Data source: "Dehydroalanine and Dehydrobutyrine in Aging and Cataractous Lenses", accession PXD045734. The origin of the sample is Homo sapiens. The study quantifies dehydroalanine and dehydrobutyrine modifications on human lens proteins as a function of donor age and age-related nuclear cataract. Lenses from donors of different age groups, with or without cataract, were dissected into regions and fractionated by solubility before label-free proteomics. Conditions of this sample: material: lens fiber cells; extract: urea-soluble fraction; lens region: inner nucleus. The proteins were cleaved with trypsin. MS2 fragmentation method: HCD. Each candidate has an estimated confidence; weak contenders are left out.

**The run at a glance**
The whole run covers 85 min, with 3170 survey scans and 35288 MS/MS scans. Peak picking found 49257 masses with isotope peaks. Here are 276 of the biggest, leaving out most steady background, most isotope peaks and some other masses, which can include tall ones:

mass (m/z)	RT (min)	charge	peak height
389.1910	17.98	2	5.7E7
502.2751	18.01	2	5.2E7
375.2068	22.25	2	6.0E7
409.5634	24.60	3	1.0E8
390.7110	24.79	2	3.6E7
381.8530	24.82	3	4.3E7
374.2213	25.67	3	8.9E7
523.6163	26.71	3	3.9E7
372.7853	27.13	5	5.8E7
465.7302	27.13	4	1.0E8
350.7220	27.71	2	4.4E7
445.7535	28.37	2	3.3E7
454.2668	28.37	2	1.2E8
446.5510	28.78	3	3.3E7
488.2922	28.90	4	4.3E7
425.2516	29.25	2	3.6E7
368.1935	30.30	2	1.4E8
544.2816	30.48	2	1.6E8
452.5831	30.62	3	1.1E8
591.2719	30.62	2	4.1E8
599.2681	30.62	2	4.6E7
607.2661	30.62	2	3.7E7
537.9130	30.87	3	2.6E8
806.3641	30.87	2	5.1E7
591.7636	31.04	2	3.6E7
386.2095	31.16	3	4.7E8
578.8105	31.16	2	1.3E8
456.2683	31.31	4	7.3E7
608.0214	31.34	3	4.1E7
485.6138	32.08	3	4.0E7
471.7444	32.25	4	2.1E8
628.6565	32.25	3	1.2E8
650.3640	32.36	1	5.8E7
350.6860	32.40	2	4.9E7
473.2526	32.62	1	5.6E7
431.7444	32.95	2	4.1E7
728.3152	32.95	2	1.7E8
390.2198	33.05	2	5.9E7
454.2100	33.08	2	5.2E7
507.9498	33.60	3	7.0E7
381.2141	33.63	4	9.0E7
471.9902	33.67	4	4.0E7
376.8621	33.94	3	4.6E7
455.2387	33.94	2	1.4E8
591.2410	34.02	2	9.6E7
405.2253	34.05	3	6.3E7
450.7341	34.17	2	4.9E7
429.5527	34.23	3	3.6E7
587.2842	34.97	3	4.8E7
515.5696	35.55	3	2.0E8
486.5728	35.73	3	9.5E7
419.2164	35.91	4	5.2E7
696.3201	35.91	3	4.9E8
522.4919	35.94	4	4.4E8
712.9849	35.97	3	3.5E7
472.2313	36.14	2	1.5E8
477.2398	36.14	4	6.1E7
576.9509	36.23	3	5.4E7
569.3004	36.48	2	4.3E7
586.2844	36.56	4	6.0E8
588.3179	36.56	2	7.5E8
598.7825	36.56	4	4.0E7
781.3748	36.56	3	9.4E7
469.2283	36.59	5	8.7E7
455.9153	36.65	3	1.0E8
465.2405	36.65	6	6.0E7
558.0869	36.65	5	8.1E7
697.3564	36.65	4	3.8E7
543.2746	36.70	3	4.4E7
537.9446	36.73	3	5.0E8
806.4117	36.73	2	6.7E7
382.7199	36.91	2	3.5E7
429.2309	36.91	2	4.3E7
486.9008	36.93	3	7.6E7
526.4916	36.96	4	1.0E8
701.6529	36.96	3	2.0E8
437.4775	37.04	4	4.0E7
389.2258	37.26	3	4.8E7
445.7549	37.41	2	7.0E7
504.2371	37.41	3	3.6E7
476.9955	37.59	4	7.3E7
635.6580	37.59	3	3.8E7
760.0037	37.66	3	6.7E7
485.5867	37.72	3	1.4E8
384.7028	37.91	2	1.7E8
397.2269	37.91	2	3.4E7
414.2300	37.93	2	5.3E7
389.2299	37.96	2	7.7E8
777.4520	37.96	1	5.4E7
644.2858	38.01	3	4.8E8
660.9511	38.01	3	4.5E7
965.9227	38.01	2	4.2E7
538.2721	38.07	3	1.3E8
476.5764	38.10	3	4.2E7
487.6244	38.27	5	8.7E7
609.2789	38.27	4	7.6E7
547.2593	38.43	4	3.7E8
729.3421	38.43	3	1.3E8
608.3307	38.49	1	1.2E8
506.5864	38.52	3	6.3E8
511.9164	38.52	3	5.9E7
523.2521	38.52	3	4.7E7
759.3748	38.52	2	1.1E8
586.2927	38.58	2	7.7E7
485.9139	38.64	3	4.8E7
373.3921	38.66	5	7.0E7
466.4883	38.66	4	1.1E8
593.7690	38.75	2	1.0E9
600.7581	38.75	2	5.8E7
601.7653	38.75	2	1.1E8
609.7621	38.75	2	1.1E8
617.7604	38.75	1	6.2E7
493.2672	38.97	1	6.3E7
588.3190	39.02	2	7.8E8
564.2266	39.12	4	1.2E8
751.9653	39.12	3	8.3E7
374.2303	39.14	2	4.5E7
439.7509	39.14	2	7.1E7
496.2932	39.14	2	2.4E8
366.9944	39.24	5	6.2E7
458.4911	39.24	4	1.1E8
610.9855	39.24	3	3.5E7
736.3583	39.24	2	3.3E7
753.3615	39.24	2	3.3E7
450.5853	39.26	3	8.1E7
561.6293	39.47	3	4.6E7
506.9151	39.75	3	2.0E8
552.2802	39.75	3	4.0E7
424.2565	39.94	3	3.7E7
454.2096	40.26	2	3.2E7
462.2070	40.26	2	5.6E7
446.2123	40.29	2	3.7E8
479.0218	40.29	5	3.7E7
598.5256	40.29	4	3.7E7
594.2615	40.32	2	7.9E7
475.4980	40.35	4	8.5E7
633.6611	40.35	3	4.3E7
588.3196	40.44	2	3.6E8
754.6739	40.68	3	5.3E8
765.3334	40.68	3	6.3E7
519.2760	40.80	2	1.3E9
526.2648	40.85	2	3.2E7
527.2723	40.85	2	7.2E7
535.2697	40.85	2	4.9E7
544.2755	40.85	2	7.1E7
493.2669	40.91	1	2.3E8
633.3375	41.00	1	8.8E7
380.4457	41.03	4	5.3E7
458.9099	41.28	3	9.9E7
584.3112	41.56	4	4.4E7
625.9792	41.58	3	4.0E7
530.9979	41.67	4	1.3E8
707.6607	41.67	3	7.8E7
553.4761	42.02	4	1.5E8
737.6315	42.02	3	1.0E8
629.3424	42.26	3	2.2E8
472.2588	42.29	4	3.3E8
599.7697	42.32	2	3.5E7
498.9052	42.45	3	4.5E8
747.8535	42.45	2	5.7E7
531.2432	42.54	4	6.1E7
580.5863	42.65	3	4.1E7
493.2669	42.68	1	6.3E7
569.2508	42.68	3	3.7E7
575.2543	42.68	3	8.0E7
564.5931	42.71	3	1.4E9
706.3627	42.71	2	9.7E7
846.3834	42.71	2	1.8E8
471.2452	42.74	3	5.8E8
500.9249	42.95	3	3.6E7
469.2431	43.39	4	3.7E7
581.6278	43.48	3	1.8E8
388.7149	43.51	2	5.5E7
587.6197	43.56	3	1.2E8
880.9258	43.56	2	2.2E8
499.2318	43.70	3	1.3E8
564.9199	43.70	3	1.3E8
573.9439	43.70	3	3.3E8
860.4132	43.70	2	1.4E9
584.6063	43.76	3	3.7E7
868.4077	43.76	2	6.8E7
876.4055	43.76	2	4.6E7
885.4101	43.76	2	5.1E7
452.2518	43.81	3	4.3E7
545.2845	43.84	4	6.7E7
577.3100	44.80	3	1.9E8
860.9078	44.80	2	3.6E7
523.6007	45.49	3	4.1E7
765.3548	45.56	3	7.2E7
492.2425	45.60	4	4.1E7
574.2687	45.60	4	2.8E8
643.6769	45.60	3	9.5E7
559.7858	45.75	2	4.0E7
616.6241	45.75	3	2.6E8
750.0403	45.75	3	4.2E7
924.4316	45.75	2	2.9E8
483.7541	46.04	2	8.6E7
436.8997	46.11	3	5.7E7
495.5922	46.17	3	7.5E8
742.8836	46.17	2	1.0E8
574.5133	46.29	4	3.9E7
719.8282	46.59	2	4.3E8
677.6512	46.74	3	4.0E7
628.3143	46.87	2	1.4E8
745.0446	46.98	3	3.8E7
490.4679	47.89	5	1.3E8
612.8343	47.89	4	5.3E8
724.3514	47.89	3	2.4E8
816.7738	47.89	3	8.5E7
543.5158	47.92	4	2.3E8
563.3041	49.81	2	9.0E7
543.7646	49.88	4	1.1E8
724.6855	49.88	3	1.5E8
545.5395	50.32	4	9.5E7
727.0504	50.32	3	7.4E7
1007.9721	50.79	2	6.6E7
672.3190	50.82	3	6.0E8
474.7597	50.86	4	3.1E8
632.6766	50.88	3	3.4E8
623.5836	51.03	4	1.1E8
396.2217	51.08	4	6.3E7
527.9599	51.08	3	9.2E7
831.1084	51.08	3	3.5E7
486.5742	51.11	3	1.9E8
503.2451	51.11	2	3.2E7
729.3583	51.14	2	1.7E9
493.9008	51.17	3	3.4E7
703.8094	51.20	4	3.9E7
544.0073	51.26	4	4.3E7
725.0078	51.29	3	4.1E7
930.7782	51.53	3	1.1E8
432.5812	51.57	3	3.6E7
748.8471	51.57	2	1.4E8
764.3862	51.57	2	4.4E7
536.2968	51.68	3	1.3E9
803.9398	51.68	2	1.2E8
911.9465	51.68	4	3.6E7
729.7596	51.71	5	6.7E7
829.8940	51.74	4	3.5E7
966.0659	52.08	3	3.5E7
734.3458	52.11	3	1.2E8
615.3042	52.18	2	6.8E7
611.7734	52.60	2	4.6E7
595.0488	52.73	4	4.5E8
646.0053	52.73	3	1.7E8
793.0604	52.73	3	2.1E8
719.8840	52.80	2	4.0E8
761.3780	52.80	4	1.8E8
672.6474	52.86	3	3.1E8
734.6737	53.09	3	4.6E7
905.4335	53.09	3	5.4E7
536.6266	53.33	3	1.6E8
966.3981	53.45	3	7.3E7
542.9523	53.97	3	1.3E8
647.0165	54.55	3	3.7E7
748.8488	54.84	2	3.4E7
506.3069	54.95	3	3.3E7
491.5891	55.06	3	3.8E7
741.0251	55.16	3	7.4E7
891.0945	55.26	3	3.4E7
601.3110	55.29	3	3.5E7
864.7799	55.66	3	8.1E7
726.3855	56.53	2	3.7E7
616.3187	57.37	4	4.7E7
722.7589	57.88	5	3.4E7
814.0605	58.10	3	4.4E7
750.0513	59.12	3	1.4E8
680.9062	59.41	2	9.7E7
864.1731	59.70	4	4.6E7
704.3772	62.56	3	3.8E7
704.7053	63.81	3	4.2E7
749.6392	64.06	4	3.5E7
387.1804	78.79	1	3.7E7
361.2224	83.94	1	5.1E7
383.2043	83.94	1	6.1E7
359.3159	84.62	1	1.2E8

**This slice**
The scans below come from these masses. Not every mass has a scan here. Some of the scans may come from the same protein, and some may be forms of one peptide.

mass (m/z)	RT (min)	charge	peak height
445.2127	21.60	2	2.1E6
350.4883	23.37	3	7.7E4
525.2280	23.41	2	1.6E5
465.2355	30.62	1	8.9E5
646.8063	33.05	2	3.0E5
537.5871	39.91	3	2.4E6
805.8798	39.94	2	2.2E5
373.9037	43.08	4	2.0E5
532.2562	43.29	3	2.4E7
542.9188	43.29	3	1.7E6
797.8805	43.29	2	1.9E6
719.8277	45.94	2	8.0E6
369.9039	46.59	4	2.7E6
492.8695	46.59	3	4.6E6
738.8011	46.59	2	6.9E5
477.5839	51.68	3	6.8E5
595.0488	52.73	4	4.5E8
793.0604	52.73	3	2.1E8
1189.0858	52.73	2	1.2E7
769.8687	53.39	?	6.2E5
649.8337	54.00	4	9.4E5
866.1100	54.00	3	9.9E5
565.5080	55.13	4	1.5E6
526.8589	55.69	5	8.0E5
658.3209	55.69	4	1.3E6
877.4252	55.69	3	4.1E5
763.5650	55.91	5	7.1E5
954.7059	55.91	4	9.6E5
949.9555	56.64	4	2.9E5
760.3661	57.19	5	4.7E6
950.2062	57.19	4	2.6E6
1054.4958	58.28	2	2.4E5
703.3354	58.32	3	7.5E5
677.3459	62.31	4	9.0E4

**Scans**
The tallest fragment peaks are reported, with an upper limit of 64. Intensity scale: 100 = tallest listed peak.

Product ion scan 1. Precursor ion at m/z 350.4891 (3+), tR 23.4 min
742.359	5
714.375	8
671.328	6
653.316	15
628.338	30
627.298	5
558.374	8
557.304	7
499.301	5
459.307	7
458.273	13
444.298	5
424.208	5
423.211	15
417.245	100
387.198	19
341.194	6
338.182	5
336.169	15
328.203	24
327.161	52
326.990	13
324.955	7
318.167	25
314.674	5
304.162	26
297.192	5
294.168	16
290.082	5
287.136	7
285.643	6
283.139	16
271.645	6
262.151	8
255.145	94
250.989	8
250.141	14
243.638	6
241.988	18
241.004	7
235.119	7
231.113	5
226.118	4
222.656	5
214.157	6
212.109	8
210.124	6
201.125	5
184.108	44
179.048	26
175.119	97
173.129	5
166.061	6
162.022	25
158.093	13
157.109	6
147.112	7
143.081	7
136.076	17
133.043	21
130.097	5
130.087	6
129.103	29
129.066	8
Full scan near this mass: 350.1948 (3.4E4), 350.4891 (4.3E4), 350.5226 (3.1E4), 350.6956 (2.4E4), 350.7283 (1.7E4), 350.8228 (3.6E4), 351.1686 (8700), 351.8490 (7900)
Candidate sequences:
1) RHEFTAEC[Carbamidomethyl] (99%)
Fragment annotation: Imm-C(cam) at 133.043, y1 at 179.048, b3²⁺ at 212.109, b4²⁺ at 285.643, y2-H2O at 290.082, b2 at 294.168, b5-H2O²⁺ at 327.161, b5²⁺ at 336.169, b3 at 423.211, b5-H2O at 653.316, b5 at 671.328, b6 at 742.359

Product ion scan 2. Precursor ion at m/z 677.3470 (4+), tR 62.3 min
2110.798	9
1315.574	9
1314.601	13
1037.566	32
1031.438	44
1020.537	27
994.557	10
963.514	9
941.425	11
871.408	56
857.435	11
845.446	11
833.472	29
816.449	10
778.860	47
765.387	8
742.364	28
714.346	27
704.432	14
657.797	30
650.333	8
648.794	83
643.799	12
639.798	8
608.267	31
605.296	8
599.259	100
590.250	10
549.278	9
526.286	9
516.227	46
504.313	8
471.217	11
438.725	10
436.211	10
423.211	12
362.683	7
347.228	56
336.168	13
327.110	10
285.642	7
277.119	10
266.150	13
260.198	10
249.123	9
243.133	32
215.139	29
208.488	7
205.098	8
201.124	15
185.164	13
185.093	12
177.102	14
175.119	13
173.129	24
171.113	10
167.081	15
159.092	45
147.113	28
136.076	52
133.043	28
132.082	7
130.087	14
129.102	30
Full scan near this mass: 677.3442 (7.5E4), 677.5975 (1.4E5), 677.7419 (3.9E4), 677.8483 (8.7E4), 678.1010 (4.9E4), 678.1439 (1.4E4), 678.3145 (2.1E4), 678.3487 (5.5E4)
Compared with scan 1, the neutral mass is about 1656.91 Da heavier. Shared peaks include that scan's b3, b4²⁺, b5²⁺ and b6.
Candidate sequences:
1) RHEFTAEC[Carbamidomethyl]PSVLELGFETVR[Deamidated]SLK (90%)
Fragment annotation: y1-H2O at 129.102, y1-NH3 at 130.087, Imm-C(cam) at 133.043, y1 at 147.113, internal PS-H2O at 167.081, internal LG at 171.113, internal TV-CO at 173.129, internal GF-CO at 177.102, internal PS at 185.093, internal TV at 201.124, internal GF at 205.098, internal LE-CO at 215.139, internal LE at 243.133, internal FT at 249.123, y2 at 260.198, internal EF at 277.119, b4²⁺ at 285.642, b5²⁺ at 336.168, y3 at 347.228, b6-H2O²⁺ at 362.683, b3 at 423.211, b7²⁺ at 436.211, y4 at 504.313, b8²⁺ at 516.227, internal PSVLE at 526.286, b10-H2O²⁺ at 599.259, b10²⁺ at 608.267, b11-H2O²⁺ at 648.794, b11²⁺ at 657.797, y6 at 704.432, b12²⁺ at 714.346, b6 at 742.364, b13²⁺ at 778.860, y7-NH3 at 816.449, y7 at 833.472, b7 at 871.408, y8-NH3 at 963.514, y9-NH3 at 1020.537, b8 at 1031.438, y9 at 1037.566, b11 at 1314.601

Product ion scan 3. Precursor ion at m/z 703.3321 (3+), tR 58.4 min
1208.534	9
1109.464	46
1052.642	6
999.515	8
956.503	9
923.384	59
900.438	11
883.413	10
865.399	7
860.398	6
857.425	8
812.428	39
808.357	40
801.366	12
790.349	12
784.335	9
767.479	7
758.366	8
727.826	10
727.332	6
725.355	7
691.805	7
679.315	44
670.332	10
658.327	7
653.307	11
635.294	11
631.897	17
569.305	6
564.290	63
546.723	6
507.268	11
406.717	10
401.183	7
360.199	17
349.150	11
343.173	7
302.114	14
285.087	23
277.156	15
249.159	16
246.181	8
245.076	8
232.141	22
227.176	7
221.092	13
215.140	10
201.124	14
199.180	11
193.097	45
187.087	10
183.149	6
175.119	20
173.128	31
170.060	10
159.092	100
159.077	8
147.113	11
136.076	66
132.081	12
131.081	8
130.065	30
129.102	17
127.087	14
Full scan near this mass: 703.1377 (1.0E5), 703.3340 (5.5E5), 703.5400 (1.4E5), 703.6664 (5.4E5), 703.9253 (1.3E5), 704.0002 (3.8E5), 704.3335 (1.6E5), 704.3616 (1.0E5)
Candidate sequences:
1) SAGPWK[Carbamyl]MVVWDEDGFQGR (90%)
Fragment annotation: a2 at 131.081, b2 at 159.077, Imm-W at 159.092, y1 at 175.119, y2 at 232.141, internal DE at 245.076, internal WD at 302.114, y3-NH3 at 343.173, y3 at 360.199, internal VWD at 401.183, y4 at 507.268, y9-NH3²⁺ at 546.723, y5 at 564.290, b6-NH3 at 653.307, b6 at 670.332, y6 at 679.315, y7-H2O at 790.349, b7 at 801.366, y7 at 808.357, b8-NH3 at 883.413, b8 at 900.438, y8 at 923.384, b9 at 999.515, y9 at 1109.464, y10 at 1208.534

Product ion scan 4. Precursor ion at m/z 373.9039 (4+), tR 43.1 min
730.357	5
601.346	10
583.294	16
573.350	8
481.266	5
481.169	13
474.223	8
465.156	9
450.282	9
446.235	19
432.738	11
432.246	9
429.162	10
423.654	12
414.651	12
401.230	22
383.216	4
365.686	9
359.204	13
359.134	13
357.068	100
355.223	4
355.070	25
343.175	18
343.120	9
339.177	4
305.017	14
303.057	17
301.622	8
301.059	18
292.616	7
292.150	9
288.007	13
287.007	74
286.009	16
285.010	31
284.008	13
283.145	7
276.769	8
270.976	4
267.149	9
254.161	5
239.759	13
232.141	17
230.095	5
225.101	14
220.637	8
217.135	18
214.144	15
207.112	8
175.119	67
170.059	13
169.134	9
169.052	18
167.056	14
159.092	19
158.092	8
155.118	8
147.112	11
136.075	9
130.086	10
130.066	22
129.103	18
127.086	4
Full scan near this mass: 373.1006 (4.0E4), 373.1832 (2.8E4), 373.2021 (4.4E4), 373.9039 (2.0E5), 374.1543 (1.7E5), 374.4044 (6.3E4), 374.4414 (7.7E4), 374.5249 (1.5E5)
Candidate sequences:
1) M[Oxidation]VVWDEDGFQGR + a calcium ion in place of two protons (+37.947 Da) (site open) (30%)
2) MVVW[Oxidation]DEDGFQGR and a calcium ion in place of two protons (+37.947 Da), position not fixed by the fragments (10%)
3) other (60%)
Fragment annotation under the best match: y1-NH3 at 158.092, Imm-W at 159.092, y1 at 175.119, y2 at 232.141, y3-NH3 at 343.175, y6²⁺ at 359.134, y7-H2O²⁺ at 414.651, y7²⁺ at 423.654, y8²⁺ at 481.169

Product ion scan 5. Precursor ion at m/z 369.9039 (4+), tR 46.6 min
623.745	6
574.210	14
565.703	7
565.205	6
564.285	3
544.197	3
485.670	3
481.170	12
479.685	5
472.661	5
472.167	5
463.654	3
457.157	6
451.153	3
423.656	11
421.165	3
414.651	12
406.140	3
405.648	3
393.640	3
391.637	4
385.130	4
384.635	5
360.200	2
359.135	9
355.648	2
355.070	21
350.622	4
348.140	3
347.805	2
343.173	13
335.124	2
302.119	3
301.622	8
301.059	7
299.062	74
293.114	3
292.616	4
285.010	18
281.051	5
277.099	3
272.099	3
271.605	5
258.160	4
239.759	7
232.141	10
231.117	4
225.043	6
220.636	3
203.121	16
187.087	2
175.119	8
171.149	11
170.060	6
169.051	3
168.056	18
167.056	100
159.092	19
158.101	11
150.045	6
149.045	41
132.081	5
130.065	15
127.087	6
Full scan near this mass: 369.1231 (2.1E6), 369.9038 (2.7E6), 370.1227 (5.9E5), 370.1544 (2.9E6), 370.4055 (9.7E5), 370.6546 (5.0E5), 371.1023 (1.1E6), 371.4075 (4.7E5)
Compared with scan 3, this peptide measures about 631.39 Da lighter. Recurring here: that scan's y1, y2, y3 and y5.
Candidate sequences:
1) MVVWDEDGFQGR plus a calcium ion in place of two protons (+37.947 Da), site not determined (90%)
Fragment annotation: Imm-W at 159.092, y1 at 175.119, a2 at 203.121, b2 at 231.117, y2 at 232.141, y3-NH3 at 343.173, y6-NH3²⁺ at 350.622, y6²⁺ at 359.135, y3 at 360.200, y7-H2O²⁺ at 414.651, y7²⁺ at 423.656, y8-H2O²⁺ at 472.167, y8-NH3²⁺ at 472.661, y8²⁺ at 481.170, y5 at 564.285, y9-H2O²⁺ at 565.205, y9-H2O²⁺ iso1 at 565.703, y9²⁺ at 574.210, y10²⁺ at 623.745

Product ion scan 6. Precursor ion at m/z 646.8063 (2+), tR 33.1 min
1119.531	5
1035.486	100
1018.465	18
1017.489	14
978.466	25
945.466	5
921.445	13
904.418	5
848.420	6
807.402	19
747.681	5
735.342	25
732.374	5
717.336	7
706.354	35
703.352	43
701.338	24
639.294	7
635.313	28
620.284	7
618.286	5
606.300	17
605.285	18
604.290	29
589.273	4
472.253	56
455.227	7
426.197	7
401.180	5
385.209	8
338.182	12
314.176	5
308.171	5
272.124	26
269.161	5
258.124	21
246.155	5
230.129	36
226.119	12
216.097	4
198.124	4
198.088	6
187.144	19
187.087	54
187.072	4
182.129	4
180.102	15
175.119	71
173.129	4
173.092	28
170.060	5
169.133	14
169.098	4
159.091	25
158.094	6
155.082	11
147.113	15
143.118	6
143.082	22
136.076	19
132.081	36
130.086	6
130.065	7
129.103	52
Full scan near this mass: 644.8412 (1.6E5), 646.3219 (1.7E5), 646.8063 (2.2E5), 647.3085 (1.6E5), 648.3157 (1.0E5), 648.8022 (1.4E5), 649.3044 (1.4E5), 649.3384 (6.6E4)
Candidate sequences:
1) AWGGNTAYPAER (99%)
Fragment annotation: Imm-Y at 136.076, internal TA-H2O at 155.082, y1-NH3 at 158.094, Imm-W at 159.091, internal PA at 169.098, internal TA at 173.092, y1 at 175.119, internal NT-H2O at 198.088, internal NT at 216.097, a2 at 230.129, b2 at 258.124, y4-NH3 at 455.227, y4 at 472.253, y5-NH3 at 618.286, y5 at 635.313, y6 at 706.354, y7 at 807.402, y8-NH3 at 904.418, y8 at 921.445, y9 at 978.466, y10-NH3 at 1018.465, y10 at 1035.486

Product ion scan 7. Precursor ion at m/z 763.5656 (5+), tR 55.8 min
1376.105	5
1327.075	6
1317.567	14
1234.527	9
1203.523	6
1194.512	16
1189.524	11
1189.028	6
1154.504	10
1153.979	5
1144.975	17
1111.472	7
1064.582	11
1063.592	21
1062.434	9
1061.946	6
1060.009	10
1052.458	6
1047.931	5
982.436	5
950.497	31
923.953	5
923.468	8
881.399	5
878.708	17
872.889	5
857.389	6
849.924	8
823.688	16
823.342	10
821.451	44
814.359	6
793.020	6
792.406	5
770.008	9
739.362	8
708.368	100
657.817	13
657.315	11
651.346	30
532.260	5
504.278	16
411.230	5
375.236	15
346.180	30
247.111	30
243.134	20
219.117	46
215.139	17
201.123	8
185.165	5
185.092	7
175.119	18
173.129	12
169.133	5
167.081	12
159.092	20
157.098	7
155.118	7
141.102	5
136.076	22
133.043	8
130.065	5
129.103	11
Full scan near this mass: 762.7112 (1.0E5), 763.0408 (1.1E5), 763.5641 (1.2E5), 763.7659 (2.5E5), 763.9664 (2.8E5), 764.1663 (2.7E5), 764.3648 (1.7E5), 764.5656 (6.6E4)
Candidate sequences:
1) M[Oxidation]VVWDEDGFQ[Deamidated]GRRHEFTAEC[Carbamidomethyl]PSVLELGFETVR (60%)
2) M[Oxidation]VVWDEDGFQGRRHEFTAEC[Carbamidomethyl]PSVLELGFETVR as its M+1 isotope (10%)
3) other (30%)
Fragment annotation under the best match: Imm-C(cam) at 133.043, internal PS-CO at 157.098, Imm-W at 159.092, internal PS-H2O at 167.081, internal TV-CO at 173.129, y1 at 175.119, internal PS at 185.092, internal TV at 201.123, internal LE-CO at 215.139, a2 at 219.117, internal LE at 243.134, b2 at 247.111, b3 at 346.180, y3 at 375.236, y7²⁺ at 411.230, y4 at 504.278, b4 at 532.260, y5 at 651.346, y6 at 708.368, b19³⁺ at 770.008, y7 at 821.451, y8 at 950.497, b19²⁺ at 1154.504, b20²⁺ at 1234.527, b22-H2O²⁺ at 1317.567, b23²⁺ at 1376.105

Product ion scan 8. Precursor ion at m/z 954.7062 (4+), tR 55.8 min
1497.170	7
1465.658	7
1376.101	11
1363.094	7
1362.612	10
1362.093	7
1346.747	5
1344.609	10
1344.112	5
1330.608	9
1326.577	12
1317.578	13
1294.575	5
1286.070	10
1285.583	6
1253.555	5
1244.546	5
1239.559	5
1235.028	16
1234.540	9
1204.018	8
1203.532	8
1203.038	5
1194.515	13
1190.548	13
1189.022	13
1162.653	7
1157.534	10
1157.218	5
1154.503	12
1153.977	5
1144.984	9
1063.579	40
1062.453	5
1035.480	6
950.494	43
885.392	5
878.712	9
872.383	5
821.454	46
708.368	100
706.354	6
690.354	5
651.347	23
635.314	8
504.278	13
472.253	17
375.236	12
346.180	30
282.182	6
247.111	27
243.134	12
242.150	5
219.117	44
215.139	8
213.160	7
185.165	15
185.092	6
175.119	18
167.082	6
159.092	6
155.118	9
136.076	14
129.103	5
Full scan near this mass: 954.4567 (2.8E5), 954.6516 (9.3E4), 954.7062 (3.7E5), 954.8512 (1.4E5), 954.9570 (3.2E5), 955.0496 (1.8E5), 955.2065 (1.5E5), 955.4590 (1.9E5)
Candidate sequences:
1) M[Oxidation]VVWDEDGFQ[Deamidated]GRRHEFTAEC[Carbamidomethyl]PSVLELGFETVR as its M+2 isotope (85%)
2) other (15%)
Fragment annotation: Imm-W at 159.092, internal PS-H2O at 167.082, y1 at 175.119, internal PS at 185.092, internal VL-CO at 185.165, internal VL at 213.160, internal LE-CO at 215.139, a2 at 219.117, internal LE at 243.134, b2 at 247.111, b3-CH4SO at 282.182, b3 at 346.180, y3 at 375.236, y4 at 504.278, y5 at 651.347, y6-H2O at 690.354, y6 at 708.368, y7 at 821.454, y8 at 950.494, y9 at 1063.579, b19²⁺ at 1154.503, y10 at 1162.653, b22²⁺ at 1326.577, b23²⁺ at 1376.101, b25²⁺ at 1497.170

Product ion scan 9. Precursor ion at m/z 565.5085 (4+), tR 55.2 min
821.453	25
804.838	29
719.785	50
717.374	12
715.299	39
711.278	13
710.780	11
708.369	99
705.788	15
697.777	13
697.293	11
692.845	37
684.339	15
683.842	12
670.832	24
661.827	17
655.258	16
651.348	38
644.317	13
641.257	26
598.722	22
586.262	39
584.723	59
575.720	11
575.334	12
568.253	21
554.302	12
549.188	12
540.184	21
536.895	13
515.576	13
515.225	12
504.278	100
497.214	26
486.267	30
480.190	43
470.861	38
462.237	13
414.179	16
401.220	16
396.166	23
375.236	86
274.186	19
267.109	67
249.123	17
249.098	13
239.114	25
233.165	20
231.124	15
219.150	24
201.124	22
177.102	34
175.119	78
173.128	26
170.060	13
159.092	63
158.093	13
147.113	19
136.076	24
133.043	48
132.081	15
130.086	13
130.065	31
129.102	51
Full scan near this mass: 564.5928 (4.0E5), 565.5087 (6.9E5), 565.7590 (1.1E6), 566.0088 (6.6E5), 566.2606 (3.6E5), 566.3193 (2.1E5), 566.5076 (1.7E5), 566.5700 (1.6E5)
Candidate sequences: none found

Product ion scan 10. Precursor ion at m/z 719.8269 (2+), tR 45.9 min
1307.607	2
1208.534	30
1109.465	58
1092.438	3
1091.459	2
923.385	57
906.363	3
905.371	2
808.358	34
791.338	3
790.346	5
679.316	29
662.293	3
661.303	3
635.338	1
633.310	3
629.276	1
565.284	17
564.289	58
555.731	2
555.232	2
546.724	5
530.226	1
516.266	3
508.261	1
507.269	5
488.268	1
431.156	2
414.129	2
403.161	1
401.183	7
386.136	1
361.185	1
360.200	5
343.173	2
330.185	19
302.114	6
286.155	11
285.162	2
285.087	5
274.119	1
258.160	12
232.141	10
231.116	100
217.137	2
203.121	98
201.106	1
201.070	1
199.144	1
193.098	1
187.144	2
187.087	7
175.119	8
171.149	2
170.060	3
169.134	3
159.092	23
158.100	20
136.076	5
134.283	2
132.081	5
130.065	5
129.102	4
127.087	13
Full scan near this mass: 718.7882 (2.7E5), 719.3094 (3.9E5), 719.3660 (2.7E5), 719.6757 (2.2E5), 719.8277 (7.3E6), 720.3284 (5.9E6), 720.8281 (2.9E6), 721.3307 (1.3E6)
Relative to scan 5, this peptide measures about 37.95 Da lighter. The peaks in common include that scan's b2, y1, y2, y3 and y5. Moved by the same mass, divided by the ion's charge: scan 5's y9²⁺ to 555.232.
Candidate sequences:
1) MVVWDEDGFQGR (99%)
Fragment annotation: Imm-W at 159.092, internal VV-CO at 171.149, y1 at 175.119, internal VV at 199.144, a2 at 203.121, b2 at 231.116, y2 at 232.141, internal VW-CO at 258.160, internal WD-CO at 274.119, internal VW at 286.155, internal WD at 302.114, b3 at 330.185, y3-NH3 at 343.173, y3 at 360.200, internal VWD at 401.183, internal WDE at 431.156, a4 at 488.268, y4 at 507.269, b4 at 516.266, internal VWDE at 530.226, y9-NH3²⁺ at 546.724, y9²⁺ at 555.232, y9²⁺ iso1 at 555.731, y5 at 564.289, y6-H2O at 661.303, y6-NH3 at 662.293, y6 at 679.316, y7-H2O at 790.346, y7-NH3 at 791.338, y7 at 808.358, y8-H2O at 905.371, y8-NH3 at 906.363, y8 at 923.385, y9-H2O at 1091.459, y9-NH3 at 1092.438, y9 at 1109.465, y10 at 1208.534, y11 at 1307.607

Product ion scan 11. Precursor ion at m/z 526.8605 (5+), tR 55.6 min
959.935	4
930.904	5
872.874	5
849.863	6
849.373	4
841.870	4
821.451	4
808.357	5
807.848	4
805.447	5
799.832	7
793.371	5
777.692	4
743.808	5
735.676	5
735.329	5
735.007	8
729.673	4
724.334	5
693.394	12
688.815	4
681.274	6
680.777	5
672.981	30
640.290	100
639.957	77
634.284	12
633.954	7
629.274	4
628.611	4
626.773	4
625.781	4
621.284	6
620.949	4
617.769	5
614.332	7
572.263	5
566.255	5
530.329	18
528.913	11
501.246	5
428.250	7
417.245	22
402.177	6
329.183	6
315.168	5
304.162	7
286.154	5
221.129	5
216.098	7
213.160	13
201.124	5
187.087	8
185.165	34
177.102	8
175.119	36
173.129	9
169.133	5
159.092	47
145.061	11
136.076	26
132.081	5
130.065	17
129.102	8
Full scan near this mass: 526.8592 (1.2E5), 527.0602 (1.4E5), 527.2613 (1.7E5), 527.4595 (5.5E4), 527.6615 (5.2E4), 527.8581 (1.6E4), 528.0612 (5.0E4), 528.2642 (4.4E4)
Candidate sequences: no confident match

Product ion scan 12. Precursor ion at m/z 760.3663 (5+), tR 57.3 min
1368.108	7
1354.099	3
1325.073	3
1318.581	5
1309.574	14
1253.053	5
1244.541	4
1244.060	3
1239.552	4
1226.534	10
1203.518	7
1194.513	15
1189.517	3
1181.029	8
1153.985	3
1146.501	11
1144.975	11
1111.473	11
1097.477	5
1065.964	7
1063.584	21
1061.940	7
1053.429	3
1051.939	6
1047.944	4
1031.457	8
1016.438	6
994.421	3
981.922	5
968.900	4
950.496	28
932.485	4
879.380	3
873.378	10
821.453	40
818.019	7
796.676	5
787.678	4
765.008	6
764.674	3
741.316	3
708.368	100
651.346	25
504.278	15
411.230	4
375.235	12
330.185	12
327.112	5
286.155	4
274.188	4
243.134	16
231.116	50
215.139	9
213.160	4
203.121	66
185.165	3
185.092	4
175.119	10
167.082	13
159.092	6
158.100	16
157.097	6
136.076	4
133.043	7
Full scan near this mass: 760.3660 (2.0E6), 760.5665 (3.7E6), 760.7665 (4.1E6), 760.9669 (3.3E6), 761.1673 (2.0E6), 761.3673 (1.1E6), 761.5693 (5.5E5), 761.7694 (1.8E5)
Relative to scan 10, the neutral mass is about 2359.16 Da heavier. Shared peaks include scan 10's b2, b3 and y1.
Candidate sequences:
1) MVVWDEDGFQ[Deamidated]GRRHEFTAEC[Carbamidomethyl]PSVLELGFETVR (65%)
2) other (35%)
Fragment annotation: Imm-C(cam) at 133.043, internal PS-CO at 157.097, Imm-W at 159.092, internal PS-H2O at 167.082, y1 at 175.119, internal PS at 185.092, internal VL-CO at 185.165, a2 at 203.121, internal VL at 213.160, internal LE-CO at 215.139, b2 at 231.116, internal LE at 243.134, y2 at 274.188, internal VW at 286.155, b3 at 330.185, y3 at 375.235, y7²⁺ at 411.230, y4 at 504.278, y5 at 651.346, y6 at 708.368, b19³⁺ at 764.674, b19³⁺ iso1 at 765.008, b20³⁺ at 818.019, y7 at 821.453, b22³⁺ at 879.380, y8-H2O at 932.485, y8 at 950.496, y9 at 1063.584, b19²⁺ at 1146.501, b20²⁺ at 1226.534, b22-H2O²⁺ at 1309.574, b22²⁺ at 1318.581, b23²⁺ at 1368.108

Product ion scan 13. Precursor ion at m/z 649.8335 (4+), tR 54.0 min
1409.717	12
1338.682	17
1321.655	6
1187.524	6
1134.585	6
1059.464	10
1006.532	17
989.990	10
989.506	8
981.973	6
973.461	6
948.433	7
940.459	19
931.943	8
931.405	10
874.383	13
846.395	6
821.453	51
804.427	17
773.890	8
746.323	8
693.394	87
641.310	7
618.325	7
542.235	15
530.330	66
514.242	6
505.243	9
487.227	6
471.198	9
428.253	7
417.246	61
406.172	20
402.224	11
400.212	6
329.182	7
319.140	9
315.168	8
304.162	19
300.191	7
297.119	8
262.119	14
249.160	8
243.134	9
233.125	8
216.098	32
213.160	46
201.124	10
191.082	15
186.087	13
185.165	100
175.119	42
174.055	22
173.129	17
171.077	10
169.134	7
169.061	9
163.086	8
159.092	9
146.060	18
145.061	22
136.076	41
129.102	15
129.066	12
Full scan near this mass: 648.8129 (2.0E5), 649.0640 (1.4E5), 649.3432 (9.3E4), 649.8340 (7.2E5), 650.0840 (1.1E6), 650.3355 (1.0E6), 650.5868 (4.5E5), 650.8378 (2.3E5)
Candidate sequences:
1) VLSGAW[Trp->Kynurenin]VGFEHAGFQGQQYILER (90%)
Fragment annotation: internal GA at 129.066, Imm-Y at 136.076, internal SG at 145.061, Imm-W at 159.092, internal LS-CO at 173.129, y1 at 175.119, a2 at 185.165, internal QG at 186.087, internal LS at 201.124, b2 at 213.160, internal SGA at 216.098, internal LE at 243.134, internal AW[Trp->Kynurenin] at 262.119, b3 at 300.191, y2 at 304.162, internal GAW[Trp->Kynurenin] at 319.140, internal LSGA at 329.182, y6-H2O²⁺ at 402.224, internal SGAW[Trp->Kynurenin] at 406.172, y3 at 417.246, b5 at 428.253, internal GFEH at 471.198, y4 at 530.330, b6 at 618.325, y5 at 693.394, y13²⁺ at 773.890, y6-NH3 at 804.427, y6 at 821.453, y16-NH3²⁺ at 931.943, y16²⁺ at 940.459, y8-NH3 at 989.506, y17²⁺ at 989.990, y8 at 1006.532, y9 at 1134.585, y11-NH3 at 1321.655, y11 at 1338.682, y12 at 1409.717

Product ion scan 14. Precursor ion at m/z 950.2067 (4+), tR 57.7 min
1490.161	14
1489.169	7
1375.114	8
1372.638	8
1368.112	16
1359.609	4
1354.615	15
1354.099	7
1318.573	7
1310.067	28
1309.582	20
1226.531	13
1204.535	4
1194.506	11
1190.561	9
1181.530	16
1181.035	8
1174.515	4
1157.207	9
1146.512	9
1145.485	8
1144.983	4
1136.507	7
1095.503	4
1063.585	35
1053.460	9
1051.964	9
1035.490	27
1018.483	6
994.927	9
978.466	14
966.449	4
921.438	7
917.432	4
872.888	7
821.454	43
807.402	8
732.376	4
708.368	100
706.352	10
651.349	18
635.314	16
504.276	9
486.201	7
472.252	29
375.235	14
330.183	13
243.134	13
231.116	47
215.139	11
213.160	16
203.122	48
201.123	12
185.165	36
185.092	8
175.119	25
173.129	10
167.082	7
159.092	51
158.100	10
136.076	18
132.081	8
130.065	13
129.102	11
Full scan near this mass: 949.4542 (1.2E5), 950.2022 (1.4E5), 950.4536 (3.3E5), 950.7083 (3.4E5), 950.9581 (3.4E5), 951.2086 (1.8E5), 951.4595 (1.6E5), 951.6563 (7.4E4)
Relative to scan 10, this peptide measures about 2359.16 Da heavier. Shared peaks include scan 10's b2, b3 and y1.
Candidate sequences:
1) MVVWDEDGFQ[Deamidated]GRRHEFTAEC[Carbamidomethyl]PSVLELGFETVR (70%)
2) other (30%)
Fragment annotation: Imm-W at 159.092, internal PS-H2O at 167.082, internal TV-CO at 173.129, y1 at 175.119, internal PS at 185.092, internal VL-CO at 185.165, internal TV at 201.123, a2 at 203.122, internal VL at 213.160, internal LE-CO at 215.139, b2 at 231.116, internal LE at 243.134, b3 at 330.183, y3 at 375.235, y4 at 504.276, y5 at 651.349, y6 at 708.368, y7 at 821.454, y9 at 1063.585, b19²⁺ at 1146.512, b20²⁺ at 1226.531, b22-NH3²⁺ at 1310.067, b22²⁺ at 1318.573, b23²⁺ at 1368.112, b25²⁺ at 1489.169

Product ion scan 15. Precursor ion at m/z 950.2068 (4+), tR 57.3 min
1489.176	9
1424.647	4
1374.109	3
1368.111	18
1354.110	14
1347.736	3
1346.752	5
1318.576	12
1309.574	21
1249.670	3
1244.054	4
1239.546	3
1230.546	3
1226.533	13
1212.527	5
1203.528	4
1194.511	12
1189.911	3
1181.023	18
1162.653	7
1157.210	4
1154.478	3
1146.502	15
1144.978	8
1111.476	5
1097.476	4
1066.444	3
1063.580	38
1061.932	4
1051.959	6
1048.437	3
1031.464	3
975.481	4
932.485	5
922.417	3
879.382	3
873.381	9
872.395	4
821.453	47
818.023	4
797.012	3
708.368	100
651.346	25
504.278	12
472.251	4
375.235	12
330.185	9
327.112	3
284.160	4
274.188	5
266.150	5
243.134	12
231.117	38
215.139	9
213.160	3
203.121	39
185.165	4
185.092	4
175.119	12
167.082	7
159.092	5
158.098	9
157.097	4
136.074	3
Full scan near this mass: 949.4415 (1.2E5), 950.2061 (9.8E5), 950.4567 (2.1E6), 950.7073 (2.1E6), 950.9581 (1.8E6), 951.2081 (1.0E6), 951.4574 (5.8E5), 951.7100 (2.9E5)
Compared with scan 10, this peptide measures about 2359.16 Da heavier. The peaks in common include scan 10's b2, b3 and y1.
Candidate sequences:
1) MVVWDEDGFQ[Deamidated]GRRHEFTAEC[Carbamidomethyl]PSVLELGFETVR (80%)
2) other (20%)
Fragment annotation: internal PS-CO at 157.097, Imm-W at 159.092, internal PS-H2O at 167.082, y1 at 175.119, internal PS at 185.092, internal VL-CO at 185.165, a2 at 203.121, internal VL at 213.160, internal LE-CO at 215.139, b2 at 231.117, internal LE at 243.134, internal PSV-H2O at 266.150, y2 at 274.188, internal PSV at 284.160, b3 at 330.185, y3 at 375.235, y4 at 504.278, y5 at 651.346, y6 at 708.368, b20³⁺ at 818.023, y7 at 821.453, b22³⁺ at 879.382, b15²⁺ at 922.417, y8-H2O at 932.485, y9 at 1063.580, b19²⁺ at 1146.502, y10 at 1162.653, b20²⁺ at 1226.533, y11 at 1249.670, b22-H2O²⁺ at 1309.574, b22²⁺ at 1318.576, b23²⁺ at 1368.111, b24²⁺ at 1424.647, b25²⁺ at 1489.176

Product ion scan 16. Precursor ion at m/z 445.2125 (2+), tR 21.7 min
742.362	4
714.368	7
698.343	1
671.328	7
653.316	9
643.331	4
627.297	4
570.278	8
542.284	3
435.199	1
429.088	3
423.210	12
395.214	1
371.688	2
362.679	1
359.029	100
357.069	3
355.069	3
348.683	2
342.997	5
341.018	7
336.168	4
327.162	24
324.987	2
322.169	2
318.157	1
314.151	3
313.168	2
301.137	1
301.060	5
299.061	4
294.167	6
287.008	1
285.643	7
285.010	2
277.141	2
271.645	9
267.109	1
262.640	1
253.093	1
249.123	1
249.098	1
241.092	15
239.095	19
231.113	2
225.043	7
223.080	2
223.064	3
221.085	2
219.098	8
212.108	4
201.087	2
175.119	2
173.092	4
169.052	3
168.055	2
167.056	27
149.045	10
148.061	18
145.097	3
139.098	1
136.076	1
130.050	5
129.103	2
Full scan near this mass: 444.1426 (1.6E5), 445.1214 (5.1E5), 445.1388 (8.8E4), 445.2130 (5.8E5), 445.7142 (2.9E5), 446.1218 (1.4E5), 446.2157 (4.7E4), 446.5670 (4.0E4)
Against scan 1, the neutral mass is about 160.04 Da lighter. Recurring here: that scan's b2, b3, b4²⁺, b5, b5²⁺ and b6.
Candidate sequences:
1) RHEFTAE (95%)
Fragment annotation: y1-H2O at 130.050, y1 at 148.061, y2-H2O at 201.087, y2 at 219.098, b2-NH3 at 277.141, b4²⁺ at 285.643, b2 at 294.167, b5-H2O²⁺ at 327.162, b5²⁺ at 336.168, b6-H2O²⁺ at 362.679, b6²⁺ at 371.688, a3 at 395.214, b3 at 423.210, a4 at 542.284, b4 at 570.278, a5 at 643.331, b5-H2O at 653.316, b5 at 671.328, a6 at 714.368, b6 at 742.362

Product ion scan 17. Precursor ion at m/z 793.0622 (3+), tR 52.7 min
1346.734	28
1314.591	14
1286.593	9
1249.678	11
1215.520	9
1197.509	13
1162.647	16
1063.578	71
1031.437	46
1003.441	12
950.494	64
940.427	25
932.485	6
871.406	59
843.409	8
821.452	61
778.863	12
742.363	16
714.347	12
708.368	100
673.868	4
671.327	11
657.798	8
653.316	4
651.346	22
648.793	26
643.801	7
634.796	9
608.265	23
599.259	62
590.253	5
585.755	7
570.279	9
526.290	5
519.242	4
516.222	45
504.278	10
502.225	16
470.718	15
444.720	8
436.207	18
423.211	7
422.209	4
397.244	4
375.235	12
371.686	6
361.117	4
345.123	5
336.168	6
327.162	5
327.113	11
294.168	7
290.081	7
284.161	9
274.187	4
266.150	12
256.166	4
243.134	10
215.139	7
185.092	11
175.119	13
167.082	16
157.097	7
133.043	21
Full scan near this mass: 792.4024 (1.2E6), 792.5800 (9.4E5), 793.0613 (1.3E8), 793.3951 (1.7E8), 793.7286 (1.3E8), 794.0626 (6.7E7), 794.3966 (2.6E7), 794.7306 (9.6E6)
Compared with scan 1, this peptide measures about 1327.72 Da heavier. Shared peaks include that scan's b2, b3, b5, b5²⁺ and b6.
Candidate sequences:
1) RHEFTAEC[Carbamidomethyl]PSVLELGFETVR (99%)
Fragment annotation: Imm-C(cam) at 133.043, internal PS-CO at 157.097, internal PS-H2O at 167.082, y1 at 175.119, internal PS at 185.092, internal LE-CO at 215.139, internal LE at 243.134, internal PSV-H2O at 266.150, y2 at 274.187, internal PSV at 284.161, internal EC[Carbamidomethyl] at 290.081, b2 at 294.168, internal C[Carbamidomethyl]PS-H2O at 327.113, b5-H2O²⁺ at 327.162, b5²⁺ at 336.168, internal C[Carbamidomethyl]PS at 345.123, internal AEC[Carbamidomethyl] at 361.117, b6²⁺ at 371.686, y3 at 375.235, internal PSVL at 397.244, b3 at 423.211, b7²⁺ at 436.207, y4 at 504.278, b8²⁺ at 516.222, internal PSVLE at 526.290, b4 at 570.279, b10-H2O²⁺ at 599.259, b10²⁺ at 608.265, b11-H2O²⁺ at 648.793, y5 at 651.346, b5-H2O at 653.316, b11²⁺ at 657.798, b5 at 671.327, y12²⁺ at 673.868, y6 at 708.368, b12²⁺ at 714.347, b6 at 742.363, b13²⁺ at 778.863, y7 at 821.452, a7 at 843.409, b7 at 871.406, y8-H2O at 932.485, y8 at 950.494, a8 at 1003.441, b8 at 1031.437, y9 at 1063.578, y10 at 1162.647, b10-H2O at 1197.509, b10 at 1215.520, y11 at 1249.678, a11 at 1286.593, b11 at 1314.591, y12 at 1346.734

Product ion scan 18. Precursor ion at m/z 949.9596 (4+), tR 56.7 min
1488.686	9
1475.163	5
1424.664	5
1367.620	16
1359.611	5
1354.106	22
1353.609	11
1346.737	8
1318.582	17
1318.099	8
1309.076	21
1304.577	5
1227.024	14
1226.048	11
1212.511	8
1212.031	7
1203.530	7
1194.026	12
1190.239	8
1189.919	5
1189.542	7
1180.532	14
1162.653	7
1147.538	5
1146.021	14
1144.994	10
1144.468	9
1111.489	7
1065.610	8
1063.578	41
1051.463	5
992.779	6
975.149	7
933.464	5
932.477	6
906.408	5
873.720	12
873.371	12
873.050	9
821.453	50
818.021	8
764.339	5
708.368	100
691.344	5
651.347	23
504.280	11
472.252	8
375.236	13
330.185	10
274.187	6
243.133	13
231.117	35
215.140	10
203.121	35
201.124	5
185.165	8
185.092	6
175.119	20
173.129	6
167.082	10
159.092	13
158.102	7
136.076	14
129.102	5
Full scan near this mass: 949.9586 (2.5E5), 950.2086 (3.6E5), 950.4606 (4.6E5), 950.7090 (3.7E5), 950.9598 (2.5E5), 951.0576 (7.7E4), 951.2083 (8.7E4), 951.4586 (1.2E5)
Relative to scan 17, this peptide measures about 1419.64 Da heavier. Shared peaks include that scan's y3, y4, y5, y6, y7, y9, y10 and y12. Shifted by that mass, divided by the ion's charge: scan 17's b7²⁺ to 1146.021 (b19²⁺ here), b8²⁺ to 1226.048 (b20²⁺ here), b11²⁺ to 1367.620 (b23²⁺ here), b13²⁺ to 1488.686 (b25²⁺ here).
Candidate sequences:
1) MVVWDEDGFQGRRHEFTAEC[Carbamidomethyl]PSVLELGFETVR (90%)
Fragment annotation: Imm-W at 159.092, internal PS-H2O at 167.082, internal TV-CO at 173.129, y1 at 175.119, internal PS at 185.092, internal TV at 201.124, a2 at 203.121, internal LE-CO at 215.140, b2 at 231.117, internal LE at 243.133, y2 at 274.187, b3 at 330.185, y3 at 375.236, y4 at 504.280, y5 at 651.347, y6-NH3 at 691.344, y6 at 708.368, y7 at 821.453, y8-H2O at 932.477, y8-NH3 at 933.464, b25³⁺ at 992.779, y9 at 1063.578, b19²⁺ at 1146.021, y10 at 1162.653, b20²⁺ at 1226.048, b22-H2O²⁺ at 1309.076, y12 at 1346.737, b23²⁺ at 1367.620, b25²⁺ at 1488.686

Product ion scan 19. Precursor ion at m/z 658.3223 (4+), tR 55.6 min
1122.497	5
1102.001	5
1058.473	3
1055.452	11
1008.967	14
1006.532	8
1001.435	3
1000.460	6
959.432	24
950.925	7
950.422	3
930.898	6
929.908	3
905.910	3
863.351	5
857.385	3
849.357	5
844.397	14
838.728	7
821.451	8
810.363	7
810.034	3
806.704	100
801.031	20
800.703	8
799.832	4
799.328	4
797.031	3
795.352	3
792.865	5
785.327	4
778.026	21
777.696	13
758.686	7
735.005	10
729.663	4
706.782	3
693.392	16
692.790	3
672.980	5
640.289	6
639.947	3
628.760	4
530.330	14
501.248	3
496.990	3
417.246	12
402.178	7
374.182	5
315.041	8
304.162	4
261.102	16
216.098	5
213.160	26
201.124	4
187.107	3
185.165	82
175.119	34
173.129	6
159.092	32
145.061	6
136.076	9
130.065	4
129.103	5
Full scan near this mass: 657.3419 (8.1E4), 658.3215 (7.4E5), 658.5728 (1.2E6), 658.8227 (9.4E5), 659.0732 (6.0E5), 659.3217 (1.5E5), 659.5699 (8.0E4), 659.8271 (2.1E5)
Relative to scan 13, the neutral mass is about 33.96 Da heavier. Recurring here: that scan's b2, y1, y2, y3, y4, y5, y6 and y8.
Candidate sequences:
1) VLSGAWVGFEHAGFQGQQYILER plus a potassium ion in place of a proton (+37.956 Da), site not determined (90%)
Fragment annotation: Imm-Y at 136.076, internal SG at 145.061, Imm-W at 159.092, internal LS-CO at 173.129, y1 at 175.119, a2 at 185.165, internal LS at 201.124, b2 at 213.160, internal SGA at 216.098, y2 at 304.162, internal SGAW at 402.178, y3 at 417.246, y4 at 530.330, y17³⁺ at 672.980, y5 at 693.392, y18³⁺ at 735.005, y19³⁺ at 758.686, y20³⁺ at 777.696, y20³⁺ iso1 at 778.026, y21³⁺ at 806.704, y6 at 821.451, y22³⁺ at 844.397, y14²⁺ at 857.385, y16-H2O²⁺ at 950.422, y16-NH3²⁺ at 950.925, y16²⁺ at 959.432, y17-NH3²⁺ at 1000.460, y8 at 1006.532, y17²⁺ at 1008.967, y18²⁺ at 1102.001

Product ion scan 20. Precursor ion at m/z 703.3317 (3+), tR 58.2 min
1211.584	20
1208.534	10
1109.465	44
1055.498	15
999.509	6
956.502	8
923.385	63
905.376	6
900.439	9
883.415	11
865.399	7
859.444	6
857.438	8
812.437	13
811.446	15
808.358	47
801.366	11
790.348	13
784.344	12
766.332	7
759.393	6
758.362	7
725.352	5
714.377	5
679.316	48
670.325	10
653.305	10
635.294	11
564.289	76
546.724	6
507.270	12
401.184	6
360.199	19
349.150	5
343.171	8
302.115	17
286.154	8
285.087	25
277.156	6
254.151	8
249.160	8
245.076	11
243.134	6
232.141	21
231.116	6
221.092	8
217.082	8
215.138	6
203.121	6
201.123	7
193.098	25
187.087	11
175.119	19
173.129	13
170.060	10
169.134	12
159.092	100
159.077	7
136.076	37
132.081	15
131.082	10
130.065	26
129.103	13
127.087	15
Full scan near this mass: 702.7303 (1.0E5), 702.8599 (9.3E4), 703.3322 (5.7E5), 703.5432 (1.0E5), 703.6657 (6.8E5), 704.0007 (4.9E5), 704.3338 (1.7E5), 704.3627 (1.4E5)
The same precursor as scan 3 and at about the same time. Shared peaks include that scan's y3, y4, y5, y6, y7, y8, y9 and y10.
Candidate sequences:
1) SAGPWK[Carbamyl]MVVWDEDGFQGR (90%)
Fragment annotation: a2 at 131.082, b2 at 159.077, Imm-W at 159.092, y1 at 175.119, internal MV-CO at 203.121, internal DE-CO at 217.082, internal MV at 231.116, y2 at 232.141, internal DE at 245.076, internal VW at 286.154, internal WD at 302.115, y3-NH3 at 343.171, y3 at 360.199, internal VWD at 401.184, y4 at 507.270, y9-NH3²⁺ at 546.724, y5 at 564.289, b6-NH3 at 653.305, b6 at 670.325, y6 at 679.316, b7-NH3 at 784.344, y7-H2O at 790.348, b7 at 801.366, y7 at 808.358, b8-NH3 at 883.415, b8 at 900.439, y8-H2O at 905.376, y8 at 923.385, b9 at 999.509, y9 at 1109.465, y10 at 1208.534

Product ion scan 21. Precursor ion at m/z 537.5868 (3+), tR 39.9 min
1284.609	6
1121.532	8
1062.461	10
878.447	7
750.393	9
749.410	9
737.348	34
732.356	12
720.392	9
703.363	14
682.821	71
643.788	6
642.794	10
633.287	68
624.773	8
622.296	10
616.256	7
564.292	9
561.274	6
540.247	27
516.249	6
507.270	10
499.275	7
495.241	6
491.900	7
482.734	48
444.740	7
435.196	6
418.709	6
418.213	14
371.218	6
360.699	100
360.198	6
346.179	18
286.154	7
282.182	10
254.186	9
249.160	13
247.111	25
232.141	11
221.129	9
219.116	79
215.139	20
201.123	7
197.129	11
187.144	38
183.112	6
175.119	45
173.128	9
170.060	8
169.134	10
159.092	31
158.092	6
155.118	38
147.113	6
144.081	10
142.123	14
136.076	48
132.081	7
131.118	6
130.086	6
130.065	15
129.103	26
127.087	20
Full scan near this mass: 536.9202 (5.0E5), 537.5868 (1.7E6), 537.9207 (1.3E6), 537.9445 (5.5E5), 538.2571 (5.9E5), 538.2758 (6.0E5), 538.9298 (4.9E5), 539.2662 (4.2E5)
Candidate sequences:
1) M[Oxidation]VVWDEDGFQGRR (99%)
Fragment annotation: y1-NH3 at 158.092, Imm-W at 159.092, y1 at 175.119, b2-CH4SO at 183.112, a2 at 219.116, b2 at 247.111, b3-CH4SO at 282.182, internal VW at 286.154, b3 at 346.179, y6²⁺ at 360.699, y3-NH3 at 371.218, y7²⁺ at 418.213, y8²⁺ at 482.734, y4-NH3 at 499.275, parent-CH4SO³⁺ at 516.249, y9²⁺ at 540.247, y10-NH3²⁺ at 624.773, y10²⁺ at 633.287, y11²⁺ at 682.821, y6-NH3 at 703.363, y6 at 720.392, y12²⁺ at 732.356, y9-NH3 at 1062.461

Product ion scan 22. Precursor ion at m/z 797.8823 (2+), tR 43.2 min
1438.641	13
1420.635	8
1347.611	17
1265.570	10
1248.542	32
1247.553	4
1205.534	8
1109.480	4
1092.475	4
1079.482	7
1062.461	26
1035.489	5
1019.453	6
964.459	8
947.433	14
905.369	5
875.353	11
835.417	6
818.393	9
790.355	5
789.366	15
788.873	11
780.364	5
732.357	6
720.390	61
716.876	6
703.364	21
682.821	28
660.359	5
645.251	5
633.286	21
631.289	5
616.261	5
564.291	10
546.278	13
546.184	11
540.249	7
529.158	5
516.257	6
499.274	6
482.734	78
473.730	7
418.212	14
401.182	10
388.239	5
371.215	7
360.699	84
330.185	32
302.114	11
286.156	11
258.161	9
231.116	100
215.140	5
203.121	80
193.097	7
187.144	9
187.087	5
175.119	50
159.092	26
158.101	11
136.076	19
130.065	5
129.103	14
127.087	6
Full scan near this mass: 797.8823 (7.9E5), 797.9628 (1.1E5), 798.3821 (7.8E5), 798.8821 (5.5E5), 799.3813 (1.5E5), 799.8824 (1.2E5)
Compared with scan 21, this peptide measures about 15.99 Da lighter. Shared peaks include scan 21's y6, y6²⁺, y7²⁺, y8²⁺, y9²⁺, y10²⁺, y11²⁺ and y12²⁺. Shifted by that mass: scan 21's b2 to 231.116, b3 to 330.185.
Candidate sequences:
1) MVVWDEDGFQGRR (99%)
Fragment annotation: Imm-W at 159.092, y1 at 175.119, a2 at 203.121, b2 at 231.116, internal VW-CO at 258.161, internal VW at 286.156, internal WD at 302.114, b3 at 330.185, y6²⁺ at 360.699, y3-NH3 at 371.215, y3 at 388.239, internal VWD at 401.182, y7²⁺ at 418.212, y8-H2O²⁺ at 473.730, y8²⁺ at 482.734, y4-NH3 at 499.274, y9²⁺ at 540.249, internal WDED at 546.184, b5 at 631.289, y10²⁺ at 633.286, y11²⁺ at 682.821, y6-NH3 at 703.364, y6 at 720.390, y12²⁺ at 732.357, parent-H2O²⁺ at 788.873, parent-NH3²⁺ at 789.366, y7-NH3 at 818.393, y7 at 835.417, b7 at 875.353, y8-NH3 at 947.433, y8 at 964.459, y9-NH3 at 1062.461, y9 at 1079.482, y10-H2O at 1247.553, y10-NH3 at 1248.542, y10 at 1265.570, y11-NH3 at 1347.611, b12 at 1420.635

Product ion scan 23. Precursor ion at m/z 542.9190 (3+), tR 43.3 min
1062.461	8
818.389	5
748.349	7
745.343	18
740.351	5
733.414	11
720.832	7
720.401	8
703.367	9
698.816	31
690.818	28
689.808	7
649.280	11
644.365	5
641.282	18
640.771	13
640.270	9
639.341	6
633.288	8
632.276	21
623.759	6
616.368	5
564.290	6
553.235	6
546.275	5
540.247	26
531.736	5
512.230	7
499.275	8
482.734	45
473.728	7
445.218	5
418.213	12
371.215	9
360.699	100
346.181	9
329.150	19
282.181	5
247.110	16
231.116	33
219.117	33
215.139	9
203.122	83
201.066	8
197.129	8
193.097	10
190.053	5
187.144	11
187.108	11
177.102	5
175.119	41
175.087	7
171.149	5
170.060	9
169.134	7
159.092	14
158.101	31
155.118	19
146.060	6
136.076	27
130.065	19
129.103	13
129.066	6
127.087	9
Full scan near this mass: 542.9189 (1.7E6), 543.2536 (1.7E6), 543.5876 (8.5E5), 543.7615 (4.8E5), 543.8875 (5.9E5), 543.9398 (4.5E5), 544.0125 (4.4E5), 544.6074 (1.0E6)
Against scan 21, this peptide measures about 16.00 Da heavier. Recurring here: scan 21's b2, b3, y1, y6, y6²⁺, y7²⁺, y8²⁺ and y9²⁺. Moved by the same mass, divided by the ion's charge: scan 21's y10²⁺ to 641.282, y11²⁺ to 690.818, y12²⁺ to 740.351.
Candidate sequences:
1) M[Oxidation]VVW[Oxidation]DEDGFQGRR (90%)
Fragment annotation: Imm-W at 159.092, y1 at 175.119, a2 at 219.117, b2 at 247.110, b3-CH4SO at 282.181, b3 at 346.181, y6²⁺ at 360.699, y3-NH3 at 371.215, y7²⁺ at 418.213, y8-H2O²⁺ at 473.728, y8²⁺ at 482.734, y4-NH3 at 499.275, y9-NH3²⁺ at 531.736, y9²⁺ at 540.247, y10-H2O²⁺ at 632.276, y10²⁺ at 641.282, y11²⁺ at 690.818, y6-NH3 at 703.367, y6 at 720.401, y12²⁺ at 740.351, y7-NH3 at 818.389, y9-NH3 at 1062.461

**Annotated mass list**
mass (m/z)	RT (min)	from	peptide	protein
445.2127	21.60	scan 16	RHEFTAE	CRYBA4
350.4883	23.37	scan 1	RHEFTAEC[Carbamidomethyl]	CRYBA4
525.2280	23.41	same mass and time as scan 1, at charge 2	RHEFTAEC[Carbamidomethyl]	CRYBA4
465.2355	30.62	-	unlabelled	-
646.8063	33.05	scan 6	AWGGNTAYPAER	CRYBA4
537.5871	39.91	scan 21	M[Oxidation]VVWDEDGFQGRR	CRYBA4
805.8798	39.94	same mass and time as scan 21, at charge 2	M[Oxidation]VVWDEDGFQGRR	CRYBA4
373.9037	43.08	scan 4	M[Oxidation]VVWDEDGFQGR, carrying a calcium ion in place of two protons (+37.947 Da) at an undetermined site (only a guess)	CRYBA4, if the peptide is right
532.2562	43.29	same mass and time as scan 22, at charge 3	MVVWDEDGFQGRR	CRYBA4
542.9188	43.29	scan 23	M[Oxidation]VVW[Oxidation]DEDGFQGRR	CRYBA4
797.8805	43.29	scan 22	MVVWDEDGFQGRR	CRYBA4
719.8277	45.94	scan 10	MVVWDEDGFQGR	CRYBA4
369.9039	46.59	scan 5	MVVWDEDGFQGR plus a calcium ion in place of two protons (+37.947 Da), site not determined	CRYBA4
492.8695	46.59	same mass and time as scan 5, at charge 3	MVVWDEDGFQGR plus a calcium ion in place of two protons (+37.947 Da), site not determined	CRYBA4
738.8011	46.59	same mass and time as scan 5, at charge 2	MVVWDEDGFQGR + a calcium ion in place of two protons (+37.947 Da) (site open)	CRYBA4
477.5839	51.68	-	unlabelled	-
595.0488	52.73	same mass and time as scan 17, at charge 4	RHEFTAEC[Carbamidomethyl]PSVLELGFETVR	CRYBA4
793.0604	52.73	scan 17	RHEFTAEC[Carbamidomethyl]PSVLELGFETVR	CRYBA4
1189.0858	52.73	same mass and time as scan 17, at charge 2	RHEFTAEC[Carbamidomethyl]PSVLELGFETVR	CRYBA4
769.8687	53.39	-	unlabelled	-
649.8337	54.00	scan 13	VLSGAW[Trp->Kynurenin]VGFEHAGFQGQQYILER	CRYBA4
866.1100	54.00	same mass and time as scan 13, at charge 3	VLSGAW[Trp->Kynurenin]VGFEHAGFQGQQYILER	CRYBA4
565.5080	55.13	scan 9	unlabelled	-
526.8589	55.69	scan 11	unlabelled	-
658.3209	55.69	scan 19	VLSGAWVGFEHAGFQGQQYILER with a potassium ion in place of a proton (+37.956 Da) (unlocalised)	CRYBA4
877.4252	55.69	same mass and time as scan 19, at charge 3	VLSGAWVGFEHAGFQGQQYILER, carrying a potassium ion in place of a proton (+37.956 Da) at an undetermined site	CRYBA4
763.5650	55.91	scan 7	M[Oxidation]VVWDEDGFQ[Deamidated]GRRHEFTAEC[Carbamidomethyl]PSVLELGFETVR (uncertain)	CRYBA4, if the peptide is right
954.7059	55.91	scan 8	M[Oxidation]VVWDEDGFQ[Deamidated]GRRHEFTAEC[Carbamidomethyl]PSVLELGFETVR as its M+2 isotope	CRYBA4
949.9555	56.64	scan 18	MVVWDEDGFQGRRHEFTAEC[Carbamidomethyl]PSVLELGFETVR	CRYBA4
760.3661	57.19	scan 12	MVVWDEDGFQ[Deamidated]GRRHEFTAEC[Carbamidomethyl]PSVLELGFETVR (uncertain)	CRYBA4, if the peptide is right
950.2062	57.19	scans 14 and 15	MVVWDEDGFQ[Deamidated]GRRHEFTAEC[Carbamidomethyl]PSVLELGFETVR (uncertain)	CRYBA4, if the peptide is right
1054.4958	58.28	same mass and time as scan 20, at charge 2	SAGPWK[Carbamyl]MVVWDEDGFQGR	CRYBA4
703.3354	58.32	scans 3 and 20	SAGPWK[Carbamyl]MVVWDEDGFQGR	CRYBA4
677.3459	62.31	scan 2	RHEFTAEC[Carbamidomethyl]PSVLELGFETVR[Deamidated]SLK	CRYBA4

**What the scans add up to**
- Scans 1, 2, 3, 5, 6, 8, 10, 13, 16, 17, 18, 19, 20, 21, 22 and 23: 10 peptides of Beta-crystallin A4 (CRYBA4, P53673). These scans cover residues 8-71 and 79-90 of its 196 residues. Scans 4, 7, 12, 14 and 15 may belong here too.